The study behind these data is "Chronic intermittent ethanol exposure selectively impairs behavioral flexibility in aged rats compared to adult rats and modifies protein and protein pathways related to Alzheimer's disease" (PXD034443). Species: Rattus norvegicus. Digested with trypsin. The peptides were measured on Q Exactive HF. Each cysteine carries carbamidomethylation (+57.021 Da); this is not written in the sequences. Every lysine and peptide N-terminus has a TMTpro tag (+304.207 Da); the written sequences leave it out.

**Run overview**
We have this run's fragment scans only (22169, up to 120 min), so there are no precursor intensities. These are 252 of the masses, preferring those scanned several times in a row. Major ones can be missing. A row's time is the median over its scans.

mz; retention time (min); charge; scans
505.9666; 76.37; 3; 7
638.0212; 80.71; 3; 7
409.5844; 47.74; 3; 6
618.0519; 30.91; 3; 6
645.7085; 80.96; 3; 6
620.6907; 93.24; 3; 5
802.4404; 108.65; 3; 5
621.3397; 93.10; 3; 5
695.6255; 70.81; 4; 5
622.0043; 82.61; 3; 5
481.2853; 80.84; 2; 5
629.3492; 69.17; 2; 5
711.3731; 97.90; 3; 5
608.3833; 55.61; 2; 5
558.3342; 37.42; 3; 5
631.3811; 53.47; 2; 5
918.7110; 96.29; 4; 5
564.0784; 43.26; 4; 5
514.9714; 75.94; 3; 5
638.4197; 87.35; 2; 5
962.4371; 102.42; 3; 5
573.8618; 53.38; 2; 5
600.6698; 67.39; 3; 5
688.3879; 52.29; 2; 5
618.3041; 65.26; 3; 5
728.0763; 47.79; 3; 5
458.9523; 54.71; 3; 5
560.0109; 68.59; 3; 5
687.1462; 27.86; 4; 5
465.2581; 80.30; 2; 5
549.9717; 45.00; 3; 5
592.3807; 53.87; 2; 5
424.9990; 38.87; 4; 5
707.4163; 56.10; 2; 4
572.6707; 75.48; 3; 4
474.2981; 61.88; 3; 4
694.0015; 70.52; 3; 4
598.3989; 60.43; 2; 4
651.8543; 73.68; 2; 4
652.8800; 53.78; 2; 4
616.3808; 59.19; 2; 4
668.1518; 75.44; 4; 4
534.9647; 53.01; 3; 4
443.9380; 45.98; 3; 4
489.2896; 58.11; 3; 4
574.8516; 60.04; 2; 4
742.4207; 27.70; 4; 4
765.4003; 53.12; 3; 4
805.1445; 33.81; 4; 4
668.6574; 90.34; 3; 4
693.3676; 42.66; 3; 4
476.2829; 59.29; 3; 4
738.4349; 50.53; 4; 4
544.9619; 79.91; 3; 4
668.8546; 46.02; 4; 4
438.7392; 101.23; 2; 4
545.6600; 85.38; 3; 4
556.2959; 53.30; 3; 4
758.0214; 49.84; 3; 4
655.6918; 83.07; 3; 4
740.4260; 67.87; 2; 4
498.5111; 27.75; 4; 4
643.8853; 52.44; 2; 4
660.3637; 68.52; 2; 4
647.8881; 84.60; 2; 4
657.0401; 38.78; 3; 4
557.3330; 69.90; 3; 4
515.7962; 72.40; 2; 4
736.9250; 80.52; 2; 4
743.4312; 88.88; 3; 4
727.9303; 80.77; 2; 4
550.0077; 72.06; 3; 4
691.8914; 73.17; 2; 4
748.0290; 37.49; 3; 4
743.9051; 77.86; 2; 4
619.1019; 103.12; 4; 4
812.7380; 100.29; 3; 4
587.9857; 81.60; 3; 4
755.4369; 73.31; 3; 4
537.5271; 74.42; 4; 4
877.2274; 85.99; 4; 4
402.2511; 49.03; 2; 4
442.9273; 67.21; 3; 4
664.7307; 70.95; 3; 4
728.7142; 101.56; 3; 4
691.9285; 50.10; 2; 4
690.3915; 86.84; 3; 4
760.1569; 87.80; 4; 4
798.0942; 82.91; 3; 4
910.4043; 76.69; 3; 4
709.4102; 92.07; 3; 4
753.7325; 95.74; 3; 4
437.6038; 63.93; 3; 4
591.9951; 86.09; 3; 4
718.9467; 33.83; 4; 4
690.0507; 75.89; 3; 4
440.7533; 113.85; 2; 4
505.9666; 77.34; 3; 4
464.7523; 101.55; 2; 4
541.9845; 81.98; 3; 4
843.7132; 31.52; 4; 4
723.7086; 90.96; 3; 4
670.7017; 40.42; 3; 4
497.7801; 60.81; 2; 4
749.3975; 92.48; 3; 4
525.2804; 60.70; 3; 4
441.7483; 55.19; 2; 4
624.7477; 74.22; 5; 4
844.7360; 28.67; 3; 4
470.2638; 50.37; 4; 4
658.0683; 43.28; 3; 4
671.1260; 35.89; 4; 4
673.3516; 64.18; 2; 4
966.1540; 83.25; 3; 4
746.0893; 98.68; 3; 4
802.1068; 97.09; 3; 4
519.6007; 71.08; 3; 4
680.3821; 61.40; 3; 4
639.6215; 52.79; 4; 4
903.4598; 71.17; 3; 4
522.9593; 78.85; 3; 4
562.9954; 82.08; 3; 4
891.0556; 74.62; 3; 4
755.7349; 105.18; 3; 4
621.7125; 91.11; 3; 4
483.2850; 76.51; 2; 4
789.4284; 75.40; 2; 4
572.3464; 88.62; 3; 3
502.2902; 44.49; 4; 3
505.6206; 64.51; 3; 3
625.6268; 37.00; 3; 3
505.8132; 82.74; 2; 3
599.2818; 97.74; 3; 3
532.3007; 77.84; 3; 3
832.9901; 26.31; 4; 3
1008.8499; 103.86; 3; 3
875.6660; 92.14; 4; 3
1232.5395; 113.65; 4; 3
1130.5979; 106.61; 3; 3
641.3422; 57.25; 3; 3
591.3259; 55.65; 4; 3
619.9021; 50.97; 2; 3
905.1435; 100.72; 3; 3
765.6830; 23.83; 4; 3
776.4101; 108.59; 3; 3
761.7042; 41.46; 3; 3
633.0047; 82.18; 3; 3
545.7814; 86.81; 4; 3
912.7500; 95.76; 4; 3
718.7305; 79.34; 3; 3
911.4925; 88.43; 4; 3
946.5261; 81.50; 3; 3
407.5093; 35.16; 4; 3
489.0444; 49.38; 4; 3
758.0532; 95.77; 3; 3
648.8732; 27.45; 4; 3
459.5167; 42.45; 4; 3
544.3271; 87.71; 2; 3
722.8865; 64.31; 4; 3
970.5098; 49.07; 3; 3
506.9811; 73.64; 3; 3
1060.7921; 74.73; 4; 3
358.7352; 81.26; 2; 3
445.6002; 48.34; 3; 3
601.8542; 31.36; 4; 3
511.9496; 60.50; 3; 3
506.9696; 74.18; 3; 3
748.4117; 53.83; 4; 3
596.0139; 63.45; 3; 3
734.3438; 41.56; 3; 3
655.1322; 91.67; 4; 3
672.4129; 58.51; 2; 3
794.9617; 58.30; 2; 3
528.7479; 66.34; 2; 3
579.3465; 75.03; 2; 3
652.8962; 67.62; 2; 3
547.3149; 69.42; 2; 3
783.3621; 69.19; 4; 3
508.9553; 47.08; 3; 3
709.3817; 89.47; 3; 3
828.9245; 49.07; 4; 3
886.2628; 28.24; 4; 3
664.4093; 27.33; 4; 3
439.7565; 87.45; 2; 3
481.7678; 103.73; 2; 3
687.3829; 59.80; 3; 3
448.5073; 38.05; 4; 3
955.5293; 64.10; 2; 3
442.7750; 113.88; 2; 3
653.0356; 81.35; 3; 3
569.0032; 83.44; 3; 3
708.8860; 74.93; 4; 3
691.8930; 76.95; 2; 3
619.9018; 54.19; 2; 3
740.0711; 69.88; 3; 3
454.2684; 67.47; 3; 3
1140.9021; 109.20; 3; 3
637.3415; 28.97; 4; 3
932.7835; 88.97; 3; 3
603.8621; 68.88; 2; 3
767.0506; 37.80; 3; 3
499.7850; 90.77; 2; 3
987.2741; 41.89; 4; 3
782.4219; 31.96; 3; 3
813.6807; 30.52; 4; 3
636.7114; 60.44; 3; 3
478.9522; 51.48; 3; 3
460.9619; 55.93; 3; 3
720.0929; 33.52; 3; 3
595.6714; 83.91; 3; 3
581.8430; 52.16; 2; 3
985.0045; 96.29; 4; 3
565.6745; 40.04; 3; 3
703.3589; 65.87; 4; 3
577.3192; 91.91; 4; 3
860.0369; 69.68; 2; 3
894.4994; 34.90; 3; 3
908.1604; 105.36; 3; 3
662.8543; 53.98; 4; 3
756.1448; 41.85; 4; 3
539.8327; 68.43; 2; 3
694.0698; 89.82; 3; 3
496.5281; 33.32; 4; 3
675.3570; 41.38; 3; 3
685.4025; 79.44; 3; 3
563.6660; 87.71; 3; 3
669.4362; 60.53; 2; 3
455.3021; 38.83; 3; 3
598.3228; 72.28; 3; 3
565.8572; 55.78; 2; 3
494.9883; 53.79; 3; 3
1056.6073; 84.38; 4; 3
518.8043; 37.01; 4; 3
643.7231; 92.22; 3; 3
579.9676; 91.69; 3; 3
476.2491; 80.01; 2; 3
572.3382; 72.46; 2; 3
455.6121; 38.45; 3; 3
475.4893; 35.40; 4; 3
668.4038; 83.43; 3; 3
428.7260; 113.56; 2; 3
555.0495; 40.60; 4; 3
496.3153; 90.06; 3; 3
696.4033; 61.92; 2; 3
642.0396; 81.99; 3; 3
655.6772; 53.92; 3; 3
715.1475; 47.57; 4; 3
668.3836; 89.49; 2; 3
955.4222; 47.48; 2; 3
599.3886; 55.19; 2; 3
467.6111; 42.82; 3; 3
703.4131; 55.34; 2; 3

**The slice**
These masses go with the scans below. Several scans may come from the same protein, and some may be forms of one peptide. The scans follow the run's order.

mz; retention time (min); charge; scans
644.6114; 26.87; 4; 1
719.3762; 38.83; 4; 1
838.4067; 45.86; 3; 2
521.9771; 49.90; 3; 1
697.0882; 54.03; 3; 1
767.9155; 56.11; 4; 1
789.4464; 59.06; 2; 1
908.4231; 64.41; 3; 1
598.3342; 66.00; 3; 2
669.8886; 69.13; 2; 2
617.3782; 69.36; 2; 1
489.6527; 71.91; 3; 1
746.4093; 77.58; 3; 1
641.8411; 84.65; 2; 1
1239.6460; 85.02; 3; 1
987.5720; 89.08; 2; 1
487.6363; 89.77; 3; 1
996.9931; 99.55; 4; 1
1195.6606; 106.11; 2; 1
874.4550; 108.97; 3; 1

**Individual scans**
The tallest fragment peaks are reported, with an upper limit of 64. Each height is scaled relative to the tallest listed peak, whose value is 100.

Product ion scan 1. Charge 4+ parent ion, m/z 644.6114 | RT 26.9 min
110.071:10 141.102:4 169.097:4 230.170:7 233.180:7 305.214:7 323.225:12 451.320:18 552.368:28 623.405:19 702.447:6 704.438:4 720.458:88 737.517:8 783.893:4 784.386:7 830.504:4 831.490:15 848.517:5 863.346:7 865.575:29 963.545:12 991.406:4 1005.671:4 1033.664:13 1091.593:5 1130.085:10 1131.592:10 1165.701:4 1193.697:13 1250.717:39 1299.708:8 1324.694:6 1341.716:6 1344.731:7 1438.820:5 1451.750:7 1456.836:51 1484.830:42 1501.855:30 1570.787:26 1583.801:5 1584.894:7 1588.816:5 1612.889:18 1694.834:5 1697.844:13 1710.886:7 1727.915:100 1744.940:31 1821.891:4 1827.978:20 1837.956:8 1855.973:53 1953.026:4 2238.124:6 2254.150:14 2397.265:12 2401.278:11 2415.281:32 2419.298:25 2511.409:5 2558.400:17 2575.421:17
Peak assignments: y1 at 451.320, y2 at 552.368, y3 at 623.405, y4 at 720.458, y5 at 848.517, y6 at 963.545, y7 at 1091.593, b1 at 737.517, b2 at 865.575, b4 at 1033.664, b5 at 1193.697, b6 at 1250.717, b8 at 1484.830, b9 at 1612.889, b10 at 1727.915, b11 at 1855.973, b12 at 1953.026, y4-H2O at 702.447, y5-H2O at 830.504, y5-NH3 at 831.490, y14-NH3 at 1821.891, b11-H2O at 1837.956, a4 at 1005.671, a5 at 1165.701, a8 at 1456.836, a9 at 1584.894, a11 at 1827.978, p at 2575.421, int. PA-CO at 141.102, int. PA at 169.097, immonium H at 110.071, cleaved tag at 305.214
Plausible peptides:
  KQPACGPHQDQPATK, high, 99%
Protein: Bifunctional peptidase and arginyl-hydroxylase JMJD5 (Kdm8, Q497B8)

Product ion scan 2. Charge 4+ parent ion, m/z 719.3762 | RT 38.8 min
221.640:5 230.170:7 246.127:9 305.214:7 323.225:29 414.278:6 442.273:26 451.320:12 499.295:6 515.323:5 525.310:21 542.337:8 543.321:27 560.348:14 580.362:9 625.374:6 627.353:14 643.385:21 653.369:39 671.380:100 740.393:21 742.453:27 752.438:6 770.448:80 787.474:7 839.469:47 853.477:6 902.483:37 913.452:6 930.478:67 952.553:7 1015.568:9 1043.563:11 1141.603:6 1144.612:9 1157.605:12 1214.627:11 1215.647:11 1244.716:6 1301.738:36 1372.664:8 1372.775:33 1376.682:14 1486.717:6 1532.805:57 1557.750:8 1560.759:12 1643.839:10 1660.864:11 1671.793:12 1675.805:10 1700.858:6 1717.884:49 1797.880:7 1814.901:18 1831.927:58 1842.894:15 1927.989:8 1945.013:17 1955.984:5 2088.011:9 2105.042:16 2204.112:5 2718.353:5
Peak assignments: -
Plausible peptides: none found

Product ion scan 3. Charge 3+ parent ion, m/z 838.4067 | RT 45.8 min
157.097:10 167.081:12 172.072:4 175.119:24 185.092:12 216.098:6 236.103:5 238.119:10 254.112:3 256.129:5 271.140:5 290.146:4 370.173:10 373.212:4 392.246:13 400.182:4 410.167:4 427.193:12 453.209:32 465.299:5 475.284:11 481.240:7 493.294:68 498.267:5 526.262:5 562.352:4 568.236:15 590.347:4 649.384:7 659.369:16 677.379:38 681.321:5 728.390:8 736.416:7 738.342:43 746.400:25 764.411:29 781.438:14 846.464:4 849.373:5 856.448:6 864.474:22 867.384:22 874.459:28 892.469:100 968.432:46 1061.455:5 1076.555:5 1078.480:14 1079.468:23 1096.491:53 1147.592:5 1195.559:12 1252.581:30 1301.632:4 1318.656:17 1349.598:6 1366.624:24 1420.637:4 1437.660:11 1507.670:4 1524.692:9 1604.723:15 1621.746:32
Peak assignments: y1 at 175.119, y2 at 290.146, y3 at 453.209, y4 at 568.236, y5 at 681.321, y6 at 738.342, y7 at 867.384, y8 at 968.432, y9 at 1096.491, y10 at 1195.559, y11 at 1252.581, y12 at 1366.624, y13 at 1437.660, y14 at 1524.692, y15 at 1621.746, b1 at 392.246, b2 at 493.294, b3 at 590.347, b4 at 677.379, b5 at 764.411, b6 at 892.469, b8 at 1076.555, b9 at 1147.592, b11 at 1318.656, y7-H2O at 849.373, y9-H2O at 1078.480, y9-NH3 at 1079.468, y12-NH3 at 1349.598, y13-NH3 at 1420.637, y14-NH3 at 1507.670, y15-NH3 at 1604.723, b2-H2O at 475.284, b4-H2O at 659.369, b5-H2O at 746.400, b6-H2O at 874.459, b11-NH3 at 1301.632, a2 at 465.299, a3 at 562.352, a4 at 649.384, a5 at 736.416, a6 at 864.474, int. GV at 157.097, int. PS-H2O at 167.081, int. NG at 172.072, int. PS at 185.092, int. SQ at 216.098, int. PSA-H2O at 238.119, int. PSA at 256.129, int. NGV at 271.140, int. PSAN at 370.173, int. PSSQ at 400.182, int. PSANG at 427.193, int. PSANGV at 526.262
Plausible peptides:
  STPSSQPSANGVQTEGLDYDR, high, 99%
Protein: ENAH, actin regulator (Enah, A0A8I6GMP8)

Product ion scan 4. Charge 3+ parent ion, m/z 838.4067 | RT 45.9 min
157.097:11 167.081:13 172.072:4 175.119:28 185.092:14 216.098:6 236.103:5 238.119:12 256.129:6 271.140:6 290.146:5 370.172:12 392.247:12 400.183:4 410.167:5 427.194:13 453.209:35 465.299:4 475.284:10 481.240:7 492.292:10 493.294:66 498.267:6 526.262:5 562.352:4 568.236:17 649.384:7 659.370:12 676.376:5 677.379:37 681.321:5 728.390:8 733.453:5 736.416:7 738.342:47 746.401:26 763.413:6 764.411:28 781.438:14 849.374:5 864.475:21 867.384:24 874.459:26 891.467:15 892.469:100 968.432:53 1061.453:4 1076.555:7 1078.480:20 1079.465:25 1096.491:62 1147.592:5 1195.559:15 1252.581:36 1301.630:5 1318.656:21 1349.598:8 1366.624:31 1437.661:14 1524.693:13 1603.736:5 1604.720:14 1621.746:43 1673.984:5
Same precursor as scan 3 and at about the same time. The peaks in common include scan 3's y8, y9, y10, y11, y12, y13, y14 and y15.
Peak assignments: y1 at 175.119, y2 at 290.146, y3 at 453.209, y4 at 568.236, y5 at 681.321, y6 at 738.342, y7 at 867.384, y8 at 968.432, y9 at 1096.491, y10 at 1195.559, y11 at 1252.581, y12 at 1366.624, y13 at 1437.661, y14 at 1524.693, y15 at 1621.746, b1 at 392.247, b2 at 493.294, b4 at 677.379, b5 at 764.411, b6 at 892.469, b8 at 1076.555, b9 at 1147.592, b11 at 1318.656, y7-H2O at 849.374, y9-H2O at 1078.480, y9-NH3 at 1079.465, y12-NH3 at 1349.598, y15-H2O at 1603.736, y15-NH3 at 1604.720, b2-H2O at 475.284, b4-H2O at 659.370, b5-H2O at 746.401, b6-H2O at 874.459, b11-NH3 at 1301.630, a2 at 465.299, a3 at 562.352, a4 at 649.384, a5 at 736.416, a6 at 864.475, int. GV at 157.097, int. PS-H2O at 167.081, int. NG at 172.072, int. PS at 185.092, int. SQ at 216.098, int. PSA-H2O at 238.119, int. PSA at 256.129, int. NGV at 271.140, int. PSAN at 370.172, int. PSSQ at 400.183, int. PSANG at 427.194, int. PSANGV at 526.262
Plausible peptides:
  STPSSQPSANGVQTEGLDYDR, high, 99%
Protein: ENAH, actin regulator (Enah, A0A8I6GMP8)

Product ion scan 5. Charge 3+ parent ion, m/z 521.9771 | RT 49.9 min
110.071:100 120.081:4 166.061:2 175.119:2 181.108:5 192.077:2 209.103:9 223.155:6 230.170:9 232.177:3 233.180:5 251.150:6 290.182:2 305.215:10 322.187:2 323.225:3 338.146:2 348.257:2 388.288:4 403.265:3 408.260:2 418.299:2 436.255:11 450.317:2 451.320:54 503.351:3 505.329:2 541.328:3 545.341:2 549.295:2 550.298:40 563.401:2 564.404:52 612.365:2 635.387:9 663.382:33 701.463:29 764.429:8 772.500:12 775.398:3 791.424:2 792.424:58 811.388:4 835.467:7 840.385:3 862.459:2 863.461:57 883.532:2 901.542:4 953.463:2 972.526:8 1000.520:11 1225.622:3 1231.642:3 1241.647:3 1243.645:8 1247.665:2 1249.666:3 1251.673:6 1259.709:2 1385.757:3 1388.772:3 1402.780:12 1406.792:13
Peak assignments: y1 at 451.320, y2 at 564.404, y3 at 701.463, y4 at 772.500, y5 at 901.542, b1 at 436.255, b2 at 550.298, b3 at 663.382, b4 at 792.424, b5 at 863.461, b6 at 1000.520, y5-H2O at 883.532, b4-NH3 at 775.398, a1 at 408.260, a3 at 635.387, a4 at 764.429, a5 at 835.467, a6 at 972.526, int. AH-CO at 181.108, int. AH at 209.103, int. HL-CO at 223.155, int. HL at 251.150, int. AHL at 322.187, int. EAH at 338.146, immonium H at 110.071, cleaved tag at 305.215
Plausible peptides:
  MNLEAHLK, high, 99%
Protein: TNF receptor associated factor 7 (Traf7, A0A8I6AMJ5)

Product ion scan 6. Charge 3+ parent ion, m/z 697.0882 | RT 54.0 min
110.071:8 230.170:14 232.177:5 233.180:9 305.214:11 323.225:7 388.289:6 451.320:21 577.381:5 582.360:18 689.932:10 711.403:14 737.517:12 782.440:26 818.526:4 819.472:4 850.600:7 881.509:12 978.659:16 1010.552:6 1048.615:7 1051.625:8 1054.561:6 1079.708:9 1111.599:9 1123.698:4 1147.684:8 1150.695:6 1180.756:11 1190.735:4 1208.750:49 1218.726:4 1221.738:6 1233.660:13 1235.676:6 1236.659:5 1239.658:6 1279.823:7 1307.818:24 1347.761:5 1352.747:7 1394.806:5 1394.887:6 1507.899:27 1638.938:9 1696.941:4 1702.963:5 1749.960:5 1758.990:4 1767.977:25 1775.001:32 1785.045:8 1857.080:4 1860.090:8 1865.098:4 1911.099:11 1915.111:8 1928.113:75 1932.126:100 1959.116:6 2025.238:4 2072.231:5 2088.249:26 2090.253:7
Peak assignments: y1 at 451.320, y2 at 582.360, y3 at 711.403, y4 at 782.440, y5 at 881.509, y6 at 1010.552, y7 at 1111.599, y8 at 1239.658, y9 at 1352.747, b1 at 737.517, b2 at 850.600, b3 at 978.659, b4 at 1079.708, b5 at 1208.750, b6 at 1307.818, b7^2 at 689.932, b8 at 1507.899, b9 at 1638.938, b5-H2O at 1190.735, a5 at 1180.756, a6 at 1279.823, cleaved tag at 305.214
Plausible peptides:
  KLQTEVAEMK, high, 99%
Protein: Kinesin-like protein KIF21B (Kif21b, F1M5N7)

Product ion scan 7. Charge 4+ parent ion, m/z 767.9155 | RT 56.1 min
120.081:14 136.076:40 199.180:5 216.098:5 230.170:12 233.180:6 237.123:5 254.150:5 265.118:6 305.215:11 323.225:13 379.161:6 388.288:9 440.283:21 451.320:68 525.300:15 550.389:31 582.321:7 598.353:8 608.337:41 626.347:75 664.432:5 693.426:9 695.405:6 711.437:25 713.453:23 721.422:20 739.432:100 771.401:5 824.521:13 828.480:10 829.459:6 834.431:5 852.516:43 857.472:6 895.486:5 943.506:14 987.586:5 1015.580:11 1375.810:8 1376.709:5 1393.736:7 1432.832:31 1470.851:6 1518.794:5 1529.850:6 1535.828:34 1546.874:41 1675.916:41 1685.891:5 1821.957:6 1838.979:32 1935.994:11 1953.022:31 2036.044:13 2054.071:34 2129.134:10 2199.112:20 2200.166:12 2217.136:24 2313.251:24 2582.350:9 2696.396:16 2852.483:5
Peak assignments: y1 at 451.320, y2 at 550.389, y3 at 713.453, y4 at 828.480, y5 at 943.506, y6 at 1375.810, y7 at 1432.832, y8 at 1546.874, y9 at 1675.916, y10 at 1838.979, y11 at 1953.022, y12 at 2054.071, y13 at 2217.136, b2 at 525.300, b3 at 626.347, b4 at 739.432, b5 at 852.516, b6 at 1015.580, b9 at 1393.736, y8-NH3 at 1529.850, y9-H2O^2 at 829.459, y10-NH3 at 1821.957, y11-NH3 at 1935.994, y12-H2O at 2036.044, y13-H2O at 2199.112, b3-H2O at 608.337, b4-H2O at 721.422, b9-NH3 at 1376.709, a1 at 440.283, a3 at 598.353, a4 at 711.437, a5 at 824.521, a6 at 987.586, int. TN at 216.098, int. YT-CO at 237.123, int. YT at 265.118, int. YTN at 379.161, immonium Y at 136.076, cleaved tag at 305.215
Plausible peptides:
  YGTLIYTNYENGKDDYVK, high, 99%
Protein: Glutathione S-transferase P (Gstp1, P04906)

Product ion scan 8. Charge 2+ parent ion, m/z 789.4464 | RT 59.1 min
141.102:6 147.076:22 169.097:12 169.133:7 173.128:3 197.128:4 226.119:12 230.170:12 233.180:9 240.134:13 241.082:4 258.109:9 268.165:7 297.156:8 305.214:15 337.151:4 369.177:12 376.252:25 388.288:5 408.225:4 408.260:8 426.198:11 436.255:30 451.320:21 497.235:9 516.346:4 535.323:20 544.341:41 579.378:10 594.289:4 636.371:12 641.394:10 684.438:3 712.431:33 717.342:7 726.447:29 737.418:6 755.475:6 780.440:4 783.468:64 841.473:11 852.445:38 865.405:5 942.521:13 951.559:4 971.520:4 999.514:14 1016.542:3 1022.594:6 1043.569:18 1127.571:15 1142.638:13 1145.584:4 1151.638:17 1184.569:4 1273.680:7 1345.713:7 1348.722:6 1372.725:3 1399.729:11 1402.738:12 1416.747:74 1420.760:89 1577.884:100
Peak assignments: y1 at 451.320, y2 at 579.378, y3 at 726.447, y4 at 841.473, y5 at 942.521, y6 at 1043.569, y7 at 1142.638, b1 at 436.255, b2 at 535.323, b3 at 636.371, b4 at 737.418, b5 at 852.445, b6 at 999.514, b7 at 1127.571, a1 at 408.260, a6 at 971.520, p-H2O^2 at 780.440, p at 1577.884, cleaved tag at 305.214
Plausible peptides:
  MVTTDFQK, high, 99%
Protein: Proteasome subunit beta type-3 (Psmb3, P40112)

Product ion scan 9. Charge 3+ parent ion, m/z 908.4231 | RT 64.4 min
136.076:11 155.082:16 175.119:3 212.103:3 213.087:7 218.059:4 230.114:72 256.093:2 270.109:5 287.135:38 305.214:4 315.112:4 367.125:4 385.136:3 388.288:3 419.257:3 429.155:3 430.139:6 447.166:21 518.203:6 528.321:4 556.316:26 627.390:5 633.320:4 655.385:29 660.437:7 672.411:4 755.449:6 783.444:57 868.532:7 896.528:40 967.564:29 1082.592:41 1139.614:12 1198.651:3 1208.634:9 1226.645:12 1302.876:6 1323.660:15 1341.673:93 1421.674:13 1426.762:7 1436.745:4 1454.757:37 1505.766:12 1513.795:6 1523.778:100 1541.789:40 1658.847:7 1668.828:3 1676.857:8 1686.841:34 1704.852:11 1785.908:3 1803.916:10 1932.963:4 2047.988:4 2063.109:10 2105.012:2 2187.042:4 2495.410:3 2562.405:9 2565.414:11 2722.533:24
Peak assignments: y2 at 230.114, y3 at 287.135, y4 at 447.166, y5 at 518.203, b2 at 419.257, b3 at 556.316, b4 at 655.385, b5 at 783.444, b6 at 896.528, b7 at 967.564, b8 at 1082.592, b9 at 1139.614, b10 at 1226.645, b11 at 1341.673, b12 at 1454.757, b13 at 1541.789, b14 at 1704.852, b15 at 1803.916, b16 at 1932.963, b17 at 2047.988, b18 at 2105.012, y2-H2O at 212.103, y2-NH3 at 213.087, y3-NH3 at 270.109, y4-H2O at 429.155, y4-NH3 at 430.139, b10-H2O at 1208.634, b11-H2O at 1323.660, b12-H2O at 1436.745, b13-H2O at 1523.778, b14-H2O at 1686.841, b15-H2O at 1785.908, a3 at 528.321, a4 at 627.390, a5 at 755.449, a6 at 868.532, a10 at 1198.651, a12 at 1426.762, a13 at 1513.795, a14 at 1676.857, int. GP at 155.082, int. CG at 218.059, int. CGP at 315.112, immonium Y at 136.076, cleaved tag at 305.214
Plausible peptides:
  GGHVQLADGSDLSYVEDGTACGPN, high, 99%
Protein: ADAM metallopeptidase domain 11 (Adam11, D4A6U1)

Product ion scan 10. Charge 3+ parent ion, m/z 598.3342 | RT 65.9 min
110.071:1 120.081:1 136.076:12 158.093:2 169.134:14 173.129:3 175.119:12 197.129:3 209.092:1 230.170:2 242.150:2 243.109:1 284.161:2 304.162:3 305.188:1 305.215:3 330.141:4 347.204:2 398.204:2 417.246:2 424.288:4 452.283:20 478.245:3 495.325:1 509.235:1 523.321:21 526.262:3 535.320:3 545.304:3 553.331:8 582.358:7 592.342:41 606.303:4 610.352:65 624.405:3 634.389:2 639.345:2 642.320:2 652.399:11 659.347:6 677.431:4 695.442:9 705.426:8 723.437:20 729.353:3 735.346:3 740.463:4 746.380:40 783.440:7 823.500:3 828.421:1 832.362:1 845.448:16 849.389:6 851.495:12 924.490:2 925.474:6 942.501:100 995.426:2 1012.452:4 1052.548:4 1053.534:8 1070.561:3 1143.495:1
Peak assignments: y1 at 175.119, y2 at 304.162, y3 at 417.246, y4 at 545.304, y5 at 659.347, y6 at 746.380, y7 at 845.448, y8 at 942.501, y9 at 1070.561, b1 at 452.283, b2 at 523.321, b3 at 610.352, b4 at 723.437, b5 at 851.495, y1-NH3 at 158.093, y5-NH3 at 642.320, y6-NH3 at 729.353, y7-NH3 at 828.421, y8-H2O at 924.490, y8-NH3 at 925.474, y9-H2O at 1052.548, y9-NH3 at 1053.534, b4-H2O at 705.426, a1 at 424.288, a2 at 495.325, a3 at 582.358, a4 at 695.442, a5 at 823.500, int. PV-CO at 169.134, int. PV at 197.129, int. LQ at 242.150, int. NQ at 243.109, int. PVS at 284.161, int. SNQ at 330.141, int. PVSN at 398.204, int. PVSNQ at 526.262, int. PVSNQI at 639.345, immonium F at 120.081, cleaved tag at 305.215
Plausible peptides:
  FASLQPVSNQIER, high, 99%
Protein: Ubiquitin carboxyl-terminal hydrolase CYLD (Cyld, Q66H62)
Likely co-fragmented peptide: FTVMYNEQMATR, charge 3, m/z 598.97; its peaks: y3 at 347.204, y4 at 478.245, b2 at 553.331, y5 at 606.303, b3 at 652.399, y6 at 735.346, b4 at 783.440, y7 at 849.389, y8 at 1012.452, y9 at 1143.495

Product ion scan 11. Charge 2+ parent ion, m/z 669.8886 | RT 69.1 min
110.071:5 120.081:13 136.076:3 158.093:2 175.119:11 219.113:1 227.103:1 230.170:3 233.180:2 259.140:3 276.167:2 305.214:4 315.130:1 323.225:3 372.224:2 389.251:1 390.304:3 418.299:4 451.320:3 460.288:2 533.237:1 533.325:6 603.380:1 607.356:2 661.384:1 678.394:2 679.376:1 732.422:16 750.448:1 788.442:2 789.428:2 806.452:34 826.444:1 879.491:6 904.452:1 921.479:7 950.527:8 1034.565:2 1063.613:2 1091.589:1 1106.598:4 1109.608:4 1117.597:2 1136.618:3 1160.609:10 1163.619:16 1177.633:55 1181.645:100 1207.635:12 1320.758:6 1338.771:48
Peak assignments: y1 at 175.119, y2 at 276.167, y3 at 389.251, y4 at 460.288, y5 at 607.356, y6 at 678.394, y7 at 806.452, y8 at 921.479, b1 at 418.299, b2 at 533.325, b3 at 661.384, b4 at 732.422, b5 at 879.491, b6 at 950.527, b7 at 1063.613, y1-NH3 at 158.093, y2-NH3 at 259.140, y3-NH3 at 372.224, y7-H2O at 788.442, y7-NH3 at 789.428, y8-NH3 at 904.452, a1 at 390.304, p at 1338.771, int. DQA at 315.130, immonium F at 120.081, cleaved tag at 305.214
Plausible peptides:
  IDQAFALTR, high, 99%
Protein: Cysteine sulfinic acid decarboxylase (Csad, Q64611)

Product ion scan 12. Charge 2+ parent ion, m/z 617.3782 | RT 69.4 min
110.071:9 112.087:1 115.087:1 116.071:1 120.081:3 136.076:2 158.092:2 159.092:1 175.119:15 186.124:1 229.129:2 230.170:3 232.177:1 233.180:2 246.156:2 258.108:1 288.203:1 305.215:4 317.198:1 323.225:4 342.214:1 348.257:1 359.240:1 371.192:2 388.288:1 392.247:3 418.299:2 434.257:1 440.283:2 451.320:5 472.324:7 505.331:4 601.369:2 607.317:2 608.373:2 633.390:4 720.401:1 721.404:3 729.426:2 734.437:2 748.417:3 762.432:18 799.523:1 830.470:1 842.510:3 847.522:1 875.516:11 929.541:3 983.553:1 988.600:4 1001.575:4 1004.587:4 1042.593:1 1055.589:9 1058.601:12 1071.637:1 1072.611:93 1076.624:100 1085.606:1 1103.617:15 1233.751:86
Peak assignments: y1 at 175.119, y2 at 246.156, y3 at 359.240, y4 at 472.324, y5 at 601.369, y6 at 729.426, y7 at 842.510, b1 at 392.247, b2 at 505.331, b3 at 633.390, b4 at 762.432, b5 at 875.516, b6 at 988.600, y1-NH3 at 158.092, y2-NH3 at 229.129, y3-NH3 at 342.214, a4 at 734.437, a5 at 847.522, p-H2O^2 at 608.373, p at 1233.751, immonium R-NH3 at 112.087, cleaved tag at 305.215
Plausible peptides:
  SLQELLAR, high, 99%
Protein: Adhesion G protein-coupled receptor B2 (Adgrb2, D3ZN99)

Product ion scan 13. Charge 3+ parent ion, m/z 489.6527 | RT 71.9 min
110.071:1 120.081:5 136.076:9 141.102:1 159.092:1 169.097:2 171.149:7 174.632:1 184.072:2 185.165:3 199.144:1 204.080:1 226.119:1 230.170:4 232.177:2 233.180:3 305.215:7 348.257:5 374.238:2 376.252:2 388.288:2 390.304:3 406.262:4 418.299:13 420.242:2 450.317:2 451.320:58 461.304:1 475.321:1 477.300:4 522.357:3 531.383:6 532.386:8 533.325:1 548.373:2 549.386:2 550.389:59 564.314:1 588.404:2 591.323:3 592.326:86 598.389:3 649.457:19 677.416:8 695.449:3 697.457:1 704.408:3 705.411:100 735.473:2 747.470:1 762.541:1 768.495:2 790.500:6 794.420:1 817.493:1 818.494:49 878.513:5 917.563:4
Peak assignments: y1 at 451.320, y2 at 550.389, y3 at 649.457, y4 at 762.541, b1 at 406.262, b2 at 477.300, b3 at 592.326, b4 at 705.411, b5 at 818.494, b6 at 917.563, a4 at 677.416, a5 at 790.500, int. VV-CO at 171.149, int. VV at 199.144, cleaved tag at 305.215
Plausible peptides:
  TADLLVVK, high, 99%
Protein: Transporter (Slc6a2, A6KD51)

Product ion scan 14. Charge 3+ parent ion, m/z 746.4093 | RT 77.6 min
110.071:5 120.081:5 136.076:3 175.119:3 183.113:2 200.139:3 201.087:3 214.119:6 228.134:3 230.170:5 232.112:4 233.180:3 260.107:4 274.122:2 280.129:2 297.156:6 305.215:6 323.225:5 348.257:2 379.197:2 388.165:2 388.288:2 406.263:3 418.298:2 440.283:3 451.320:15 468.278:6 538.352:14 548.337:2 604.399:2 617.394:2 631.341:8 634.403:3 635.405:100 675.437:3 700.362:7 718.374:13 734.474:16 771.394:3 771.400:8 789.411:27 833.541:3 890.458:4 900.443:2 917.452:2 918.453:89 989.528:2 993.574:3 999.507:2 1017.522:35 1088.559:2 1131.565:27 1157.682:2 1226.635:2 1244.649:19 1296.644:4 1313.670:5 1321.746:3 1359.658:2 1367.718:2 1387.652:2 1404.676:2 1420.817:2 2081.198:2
Peak assignments: y1 at 451.320, y2 at 538.352, y3 at 635.405, y4 at 734.474, y5 at 833.541, y6 at 993.574, b1 at 468.278, b2 at 631.341, b3 at 718.374, b4 at 789.411, b5 at 918.453, b6 at 1017.522, b7 at 1131.565, b8 at 1244.649, b9 at 1404.676, y3-H2O at 617.394, b3-H2O at 700.362, b4-H2O at 771.400, b5-H2O at 900.443, b6-H2O at 999.507, b8-H2O at 1226.635, b9-NH3 at 1387.652, a1 at 440.283, a5 at 890.458, a6 at 989.528, int. NL-CO at 200.139, int. AE at 201.087, int. VN at 214.119, int. NL at 228.134, int. CV-CO at 232.112, int. CV at 260.107, int. LC at 274.122, int. NLC at 388.165, immonium Y at 136.076, cleaved tag at 305.215
Plausible peptides:
  YYSAEVNLCVVPSK, high, 99%
Protein: Alpha- and gamma-adaptin-binding protein p34 (Aagab, Q9R0Z7)

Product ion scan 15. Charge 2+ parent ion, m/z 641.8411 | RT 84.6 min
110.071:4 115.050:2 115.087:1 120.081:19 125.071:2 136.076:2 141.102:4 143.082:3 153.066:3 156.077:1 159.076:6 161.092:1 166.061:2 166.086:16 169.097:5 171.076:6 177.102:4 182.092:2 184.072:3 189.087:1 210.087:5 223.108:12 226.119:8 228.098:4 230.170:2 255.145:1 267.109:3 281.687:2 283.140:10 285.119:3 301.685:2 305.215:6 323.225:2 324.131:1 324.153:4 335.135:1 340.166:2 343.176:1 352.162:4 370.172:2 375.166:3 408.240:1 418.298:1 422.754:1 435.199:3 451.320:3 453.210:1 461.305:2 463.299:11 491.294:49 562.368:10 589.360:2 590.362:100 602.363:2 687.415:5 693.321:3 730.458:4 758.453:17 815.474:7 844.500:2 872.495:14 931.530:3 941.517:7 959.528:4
Peak assignments: y1 at 166.086, y2 at 223.108, y3 at 324.153, y8 at 693.321, b1 at 491.294, b2 at 590.362, b3 at 687.415, b4 at 758.453, b5 at 815.474, b6 at 872.495, b7 at 959.528, b7-H2O at 941.517, a1 at 463.299, a2 at 562.368, a4 at 730.458, a6 at 844.500, a7 at 931.530, int. GG at 115.050, int. PA-CO at 141.102, int. TG at 159.076, int. ST-CO at 161.092, int. PA at 169.097, int. ST-H2O at 171.076, int. ST at 189.087, int. PAG at 226.119, int. PAGG at 283.140, int. PAGGS at 370.172, immonium F at 120.081, cleaved tag at 305.215
Plausible peptides:
  WVPAGGSTGF, high, 99%
Protein: ENAH, actin regulator (Enah, A0A8I6GMP8)

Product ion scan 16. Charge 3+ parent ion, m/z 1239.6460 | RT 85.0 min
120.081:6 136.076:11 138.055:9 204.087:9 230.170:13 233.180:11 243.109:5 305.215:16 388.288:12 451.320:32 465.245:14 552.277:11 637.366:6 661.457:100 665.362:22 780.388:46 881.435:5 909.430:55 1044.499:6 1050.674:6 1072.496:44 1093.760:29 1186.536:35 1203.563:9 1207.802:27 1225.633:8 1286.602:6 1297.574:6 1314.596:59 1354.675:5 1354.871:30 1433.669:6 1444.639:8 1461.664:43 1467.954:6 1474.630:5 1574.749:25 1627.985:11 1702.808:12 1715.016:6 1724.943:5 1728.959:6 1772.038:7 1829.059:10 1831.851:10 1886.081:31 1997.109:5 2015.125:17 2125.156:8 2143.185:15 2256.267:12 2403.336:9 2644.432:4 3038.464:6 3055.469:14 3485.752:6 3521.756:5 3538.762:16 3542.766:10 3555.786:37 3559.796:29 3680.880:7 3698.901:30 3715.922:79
Peak assignments: y1 at 451.320, y3 at 661.457, y4 at 1093.760, y5 at 1207.802, y6 at 1354.871, y7 at 1467.954, y8 at 1627.985, y9 at 1715.016, y10 at 1772.038, y11 at 1829.059, y12 at 1886.081, y13 at 2015.125, y14 at 2143.185, y15 at 2256.267, y16 at 2403.336, b1 at 465.245, b2 at 552.277, b3 at 665.362, b4 at 780.388, b5 at 909.430, b6 at 1072.496, b7 at 1186.536, b8 at 1314.596, b9 at 1461.664, b10 at 1574.749, b11 at 1702.808, b12 at 1831.851, y13-H2O at 1997.109, y14-H2O at 2125.156, b8-NH3 at 1297.574, b9-NH3 at 1444.639, b21-H2O at 3038.464, a3 at 637.366, a5 at 881.435, a6 at 1044.499, a8 at 1286.602, a9 at 1433.669, int. NQ at 243.109, immonium F at 120.081, immonium Y at 136.076, cleaved tag at 305.215
Plausible peptides:
  CSIDEYNQFLQEGGGSCLFNKPLK, high, 99%
Protein: ADAM metallopeptidase domain 11 (Adam11, D4A6U1)

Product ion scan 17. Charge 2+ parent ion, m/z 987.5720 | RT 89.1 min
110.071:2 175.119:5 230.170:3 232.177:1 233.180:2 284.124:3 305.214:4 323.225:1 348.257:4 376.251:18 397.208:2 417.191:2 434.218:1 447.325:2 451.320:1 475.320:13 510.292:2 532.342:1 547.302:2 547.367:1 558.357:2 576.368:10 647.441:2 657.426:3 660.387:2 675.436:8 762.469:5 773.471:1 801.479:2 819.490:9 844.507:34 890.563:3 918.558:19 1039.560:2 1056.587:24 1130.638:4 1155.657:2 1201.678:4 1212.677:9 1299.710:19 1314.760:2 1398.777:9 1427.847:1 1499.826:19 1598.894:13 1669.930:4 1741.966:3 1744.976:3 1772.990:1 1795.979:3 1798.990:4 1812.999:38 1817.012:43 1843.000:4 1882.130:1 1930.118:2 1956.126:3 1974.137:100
Peak assignments: y1 at 175.119, y3 at 434.218, y4 at 547.302, y5 at 660.387, y6 at 773.471, y7 at 844.507, y9 at 1056.587, y10 at 1155.657, y11 at 1212.677, y12 at 1299.710, y13 at 1398.777, y14 at 1499.826, y15 at 1598.894, b1 at 376.251, b2 at 475.320, b3 at 576.368, b4 at 675.436, b5 at 762.469, b6 at 819.490, b7 at 918.558, b9 at 1130.638, b10 at 1201.678, b11 at 1314.760, b12 at 1427.847, y3-NH3 at 417.191, y9-NH3 at 1039.560, b3-H2O at 558.357, b4-H2O at 657.426, b6-H2O at 801.479, a1 at 348.257, a2 at 447.325, a4 at 647.441, a7 at 890.563, p at 1974.137, int. PDA at 284.124, int. PDAI at 397.208, int. PDAII at 510.292, cleaved tag at 305.214
Plausible peptides:
  AVTVSGVPDAIILCVR, high, 99%
Protein: Poly(rC) binding protein 4 (Pcbp4, A0A8I5ZYH1)

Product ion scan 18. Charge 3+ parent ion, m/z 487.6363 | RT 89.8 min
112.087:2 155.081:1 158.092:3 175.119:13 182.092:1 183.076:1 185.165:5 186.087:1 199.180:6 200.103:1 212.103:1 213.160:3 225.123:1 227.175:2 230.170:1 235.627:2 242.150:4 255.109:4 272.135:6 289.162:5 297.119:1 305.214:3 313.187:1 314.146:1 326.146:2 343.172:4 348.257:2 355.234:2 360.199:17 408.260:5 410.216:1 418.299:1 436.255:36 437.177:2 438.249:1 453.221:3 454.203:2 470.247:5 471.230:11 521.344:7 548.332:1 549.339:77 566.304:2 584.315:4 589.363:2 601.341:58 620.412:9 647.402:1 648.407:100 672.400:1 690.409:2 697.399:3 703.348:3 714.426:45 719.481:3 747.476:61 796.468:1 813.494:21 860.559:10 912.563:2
Peak assignments: y1 at 175.119, y2 at 289.162, y3 at 360.199, y5 at 601.341, y6 at 714.426, y7 at 813.494, y8 at 912.563, b1 at 436.255, b2 at 549.339, b3 at 648.407, b4 at 747.476, b5 at 860.559, y1-NH3 at 158.092, y2-NH3 at 272.135, y3-NH3 at 343.172, y4-H2O at 470.247, y4-NH3 at 471.230, y5-NH3 at 584.315, y6-NH3 at 697.399, y7-NH3 at 796.468, a1 at 408.260, a2 at 521.344, a3 at 620.412, a4 at 719.481, int. LV-CO at 185.165, int. AN at 186.087, int. LL-CO at 199.180, int. QA at 200.103, int. LV at 213.160, int. LL at 227.175, int. LQ at 242.150, int. LQA at 313.187, int. QAN at 314.146, int. LLQ at 355.234, immonium R-NH3 at 112.087, cleaved tag at 305.214
Plausible peptides:
  MLVVLLQANR, high, 99%
Protein: Annexin A5 (Anxa5, P14668)

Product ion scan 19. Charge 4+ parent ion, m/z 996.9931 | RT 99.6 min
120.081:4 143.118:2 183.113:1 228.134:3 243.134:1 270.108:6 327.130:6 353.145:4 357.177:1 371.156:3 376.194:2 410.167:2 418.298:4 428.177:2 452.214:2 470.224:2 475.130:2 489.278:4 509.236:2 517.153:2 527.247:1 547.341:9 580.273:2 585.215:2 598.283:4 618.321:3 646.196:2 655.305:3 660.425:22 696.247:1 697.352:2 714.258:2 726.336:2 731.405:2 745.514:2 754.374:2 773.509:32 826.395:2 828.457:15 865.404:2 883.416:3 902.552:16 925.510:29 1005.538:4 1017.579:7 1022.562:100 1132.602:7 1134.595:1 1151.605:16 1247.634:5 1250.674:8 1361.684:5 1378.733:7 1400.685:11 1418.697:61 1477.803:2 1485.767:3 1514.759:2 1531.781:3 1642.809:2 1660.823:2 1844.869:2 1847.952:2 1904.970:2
Peak assignments: y3 at 376.194, y4 at 489.278, y5 at 618.321, y6 at 731.405, y7 at 828.457, y8 at 925.510, y9 at 1022.562, y10 at 1151.605, y11 at 1250.674, y12 at 1378.733, y13 at 1477.803, y17 at 1847.952, y18 at 1904.970, b1 at 418.298, b2 at 547.341, b3 at 660.425, b4 at 773.509, b5 at 902.552, b6 at 1017.579, b7 at 1132.602, b8 at 1247.634, b9 at 1361.684, b10 at 1418.697, b11 at 1531.781, b12 at 1660.823, y9-NH3 at 1005.538, b10-H2O at 1400.685, b11-NH3 at 1514.759, b12-H2O at 1642.809, b14-H2O at 1844.869, a4 at 745.514, int. VQ at 228.134, int. EL at 243.134, int. PGD at 270.108, int. GPGD at 327.130, int. QVE at 357.177, int. PGDT at 371.156, int. PGDTV at 470.224, int. EDDD at 475.130, int. PGDTVQ at 598.283, immonium F at 120.081
Plausible peptides:
  LELIEDDDNGLESDFAGPGDTVQVEPPPLEINSR, high, 99%
Protein: Ubiquitin carboxyl-terminal hydrolase CYLD (Cyld, Q66H62)

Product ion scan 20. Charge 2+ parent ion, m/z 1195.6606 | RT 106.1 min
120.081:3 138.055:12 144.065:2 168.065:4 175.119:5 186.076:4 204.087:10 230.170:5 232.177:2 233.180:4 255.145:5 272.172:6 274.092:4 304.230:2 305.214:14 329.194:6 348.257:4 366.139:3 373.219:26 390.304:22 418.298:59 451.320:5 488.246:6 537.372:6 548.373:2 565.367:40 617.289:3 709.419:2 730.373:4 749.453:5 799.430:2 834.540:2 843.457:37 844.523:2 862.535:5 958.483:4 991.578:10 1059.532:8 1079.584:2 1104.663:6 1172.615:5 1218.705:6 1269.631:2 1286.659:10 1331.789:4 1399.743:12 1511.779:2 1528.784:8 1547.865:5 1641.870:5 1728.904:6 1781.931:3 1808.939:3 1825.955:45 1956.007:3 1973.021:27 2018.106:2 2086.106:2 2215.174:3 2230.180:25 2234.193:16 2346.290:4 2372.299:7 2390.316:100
Peak assignments: y1 at 175.119, y2 at 272.172, y3 at 373.219, y4 at 488.246, y5 at 617.289, y6 at 730.373, y7 at 843.457, y8 at 958.483, y9 at 1059.532, y10 at 1172.615, y11 at 1286.659, y12 at 1399.743, y13 at 1528.784, y14 at 1641.870, y15 at 1728.904, y16 at 1825.955, y17 at 1973.021, b1 at 418.298, b2 at 565.367, b4 at 749.453, b5 at 862.535, b6 at 991.578, b7 at 1104.663, b8 at 1218.705, b9 at 1331.789, b11 at 1547.865, b15 at 2018.106, y2-NH3 at 255.145, y11-NH3 at 1269.631, y16-NH3 at 1808.939, y17-NH3 at 1956.007, b5-H2O at 844.523, a1 at 390.304, a2 at 537.372, a5 at 834.540, p at 2390.316, immonium F at 120.081, cleaved tag at 305.214
Plausible peptides:
  IFPSLELNITDLLEDTPR, high, 99%
Protein: Ubiquitin carboxyl-terminal hydrolase CYLD (Cyld, Q66H62)

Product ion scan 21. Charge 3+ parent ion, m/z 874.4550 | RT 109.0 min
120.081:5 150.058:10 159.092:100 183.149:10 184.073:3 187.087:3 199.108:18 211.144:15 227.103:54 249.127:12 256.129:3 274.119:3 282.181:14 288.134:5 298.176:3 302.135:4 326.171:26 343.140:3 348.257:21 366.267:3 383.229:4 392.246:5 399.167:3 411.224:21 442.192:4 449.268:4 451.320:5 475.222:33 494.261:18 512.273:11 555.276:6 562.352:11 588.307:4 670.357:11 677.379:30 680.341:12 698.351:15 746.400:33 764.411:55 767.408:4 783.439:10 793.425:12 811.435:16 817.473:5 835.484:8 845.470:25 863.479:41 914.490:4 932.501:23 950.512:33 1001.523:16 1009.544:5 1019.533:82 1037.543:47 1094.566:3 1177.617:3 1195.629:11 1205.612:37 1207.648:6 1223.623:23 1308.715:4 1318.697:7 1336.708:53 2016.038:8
Peak assignments: y1 at 150.058, y2 at 249.127, y4 at 475.222, y5 at 588.307, b1 at 392.246, b2 at 449.268, b3 at 562.352, b4 at 677.379, b5 at 764.411, b6 at 863.479, b7 at 950.512, b8 at 1037.543, b9 at 1223.623, b10 at 1336.708, b5-H2O at 746.400, b6-H2O at 845.470, b7-H2O at 932.501, b8-H2O at 1019.533, b9-H2O at 1205.612, b10-H2O at 1318.697, b16-H2O at 2016.038, a6 at 835.484, a8 at 1009.544, a9 at 1195.629, a10 at 1308.715, int. LP-CO at 183.149, int. PE-CO at 199.108, int. LP at 211.144, int. PE at 227.103, int. SW at 274.119, int. PLA at 282.181, int. TW at 288.134, int. DSV at 302.135, int. PEV at 326.171, int. PLAE at 411.224, int. PLAET at 512.273, int. PLAETW at 698.351, immonium W at 159.092
Plausible peptides:
  SGLDSVSSWLPLAETWLPEVM, high, 99%
Protein: Alpha- and gamma-adaptin-binding protein p34 (Aagab, Q9R0Z7)

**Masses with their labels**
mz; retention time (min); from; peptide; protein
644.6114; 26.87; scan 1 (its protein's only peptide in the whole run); KQPACGPHQDQPATK; Kdm8 (rests on one peptide)
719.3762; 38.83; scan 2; unlabelled; -
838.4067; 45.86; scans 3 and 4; STPSSQPSANGVQTEGLDYDR; Enah
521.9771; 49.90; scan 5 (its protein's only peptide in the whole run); MNLEAHLK; Traf7 (rests on one peptide)
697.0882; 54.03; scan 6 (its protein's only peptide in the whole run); KLQTEVAEMK; Kif21b (rests on one peptide)
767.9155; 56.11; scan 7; YGTLIYTNYENGKDDYVK; Gstp1
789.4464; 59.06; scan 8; MVTTDFQK; Psmb3
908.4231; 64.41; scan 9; GGHVQLADGSDLSYVEDGTACGPN; Adam11
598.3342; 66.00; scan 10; FASLQPVSNQIER; Cyld
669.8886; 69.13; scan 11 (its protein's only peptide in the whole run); IDQAFALTR; Csad (rests on one peptide)
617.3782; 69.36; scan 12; SLQELLAR; Adgrb2
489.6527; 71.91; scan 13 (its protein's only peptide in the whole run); TADLLVVK; Slc6a2 (rests on one peptide)
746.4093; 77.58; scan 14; YYSAEVNLCVVPSK; Aagab
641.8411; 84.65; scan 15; WVPAGGSTGF; Enah
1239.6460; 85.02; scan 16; CSIDEYNQFLQEGGGSCLFNKPLK; Adam11
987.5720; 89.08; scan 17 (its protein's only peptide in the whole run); AVTVSGVPDAIILCVR; Pcbp4 (rests on one peptide)
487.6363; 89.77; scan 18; MLVVLLQANR; Anxa5
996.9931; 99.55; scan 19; LELIEDDDNGLESDFAGPGDTVQVEPPPLEINSR; Cyld
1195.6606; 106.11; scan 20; IFPSLELNITDLLEDTPR; Cyld
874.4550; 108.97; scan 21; SGLDSVSSWLPLAETWLPEVM; Aagab

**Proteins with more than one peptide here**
- Scans 3, 4 and 15: 2 peptides of ENAH, actin regulator (Enah, A0A8I6GMP8). These scans cover residues 23-32 and 753-773 of its 807 residues.
- Scans 9 and 16: 2 peptides of ADAM metallopeptidase domain 11 (Adam11, D4A6U1). These scans cover residues 382-405 and 600-623 of its 794 residues.
- Scans 10, 19 and 20: 3 peptides of Ubiquitin carboxyl-terminal hydrolase CYLD (Cyld, Q66H62). These scans cover residues 202-235, 542-554 and 766-783 of its 953 residues.
- Scans 14 and 21: 2 peptides of Alpha- and gamma-adaptin-binding protein p34 (Aagab, Q9R0Z7). These scans cover residues 53-66 and 90-110 of its 315 residues.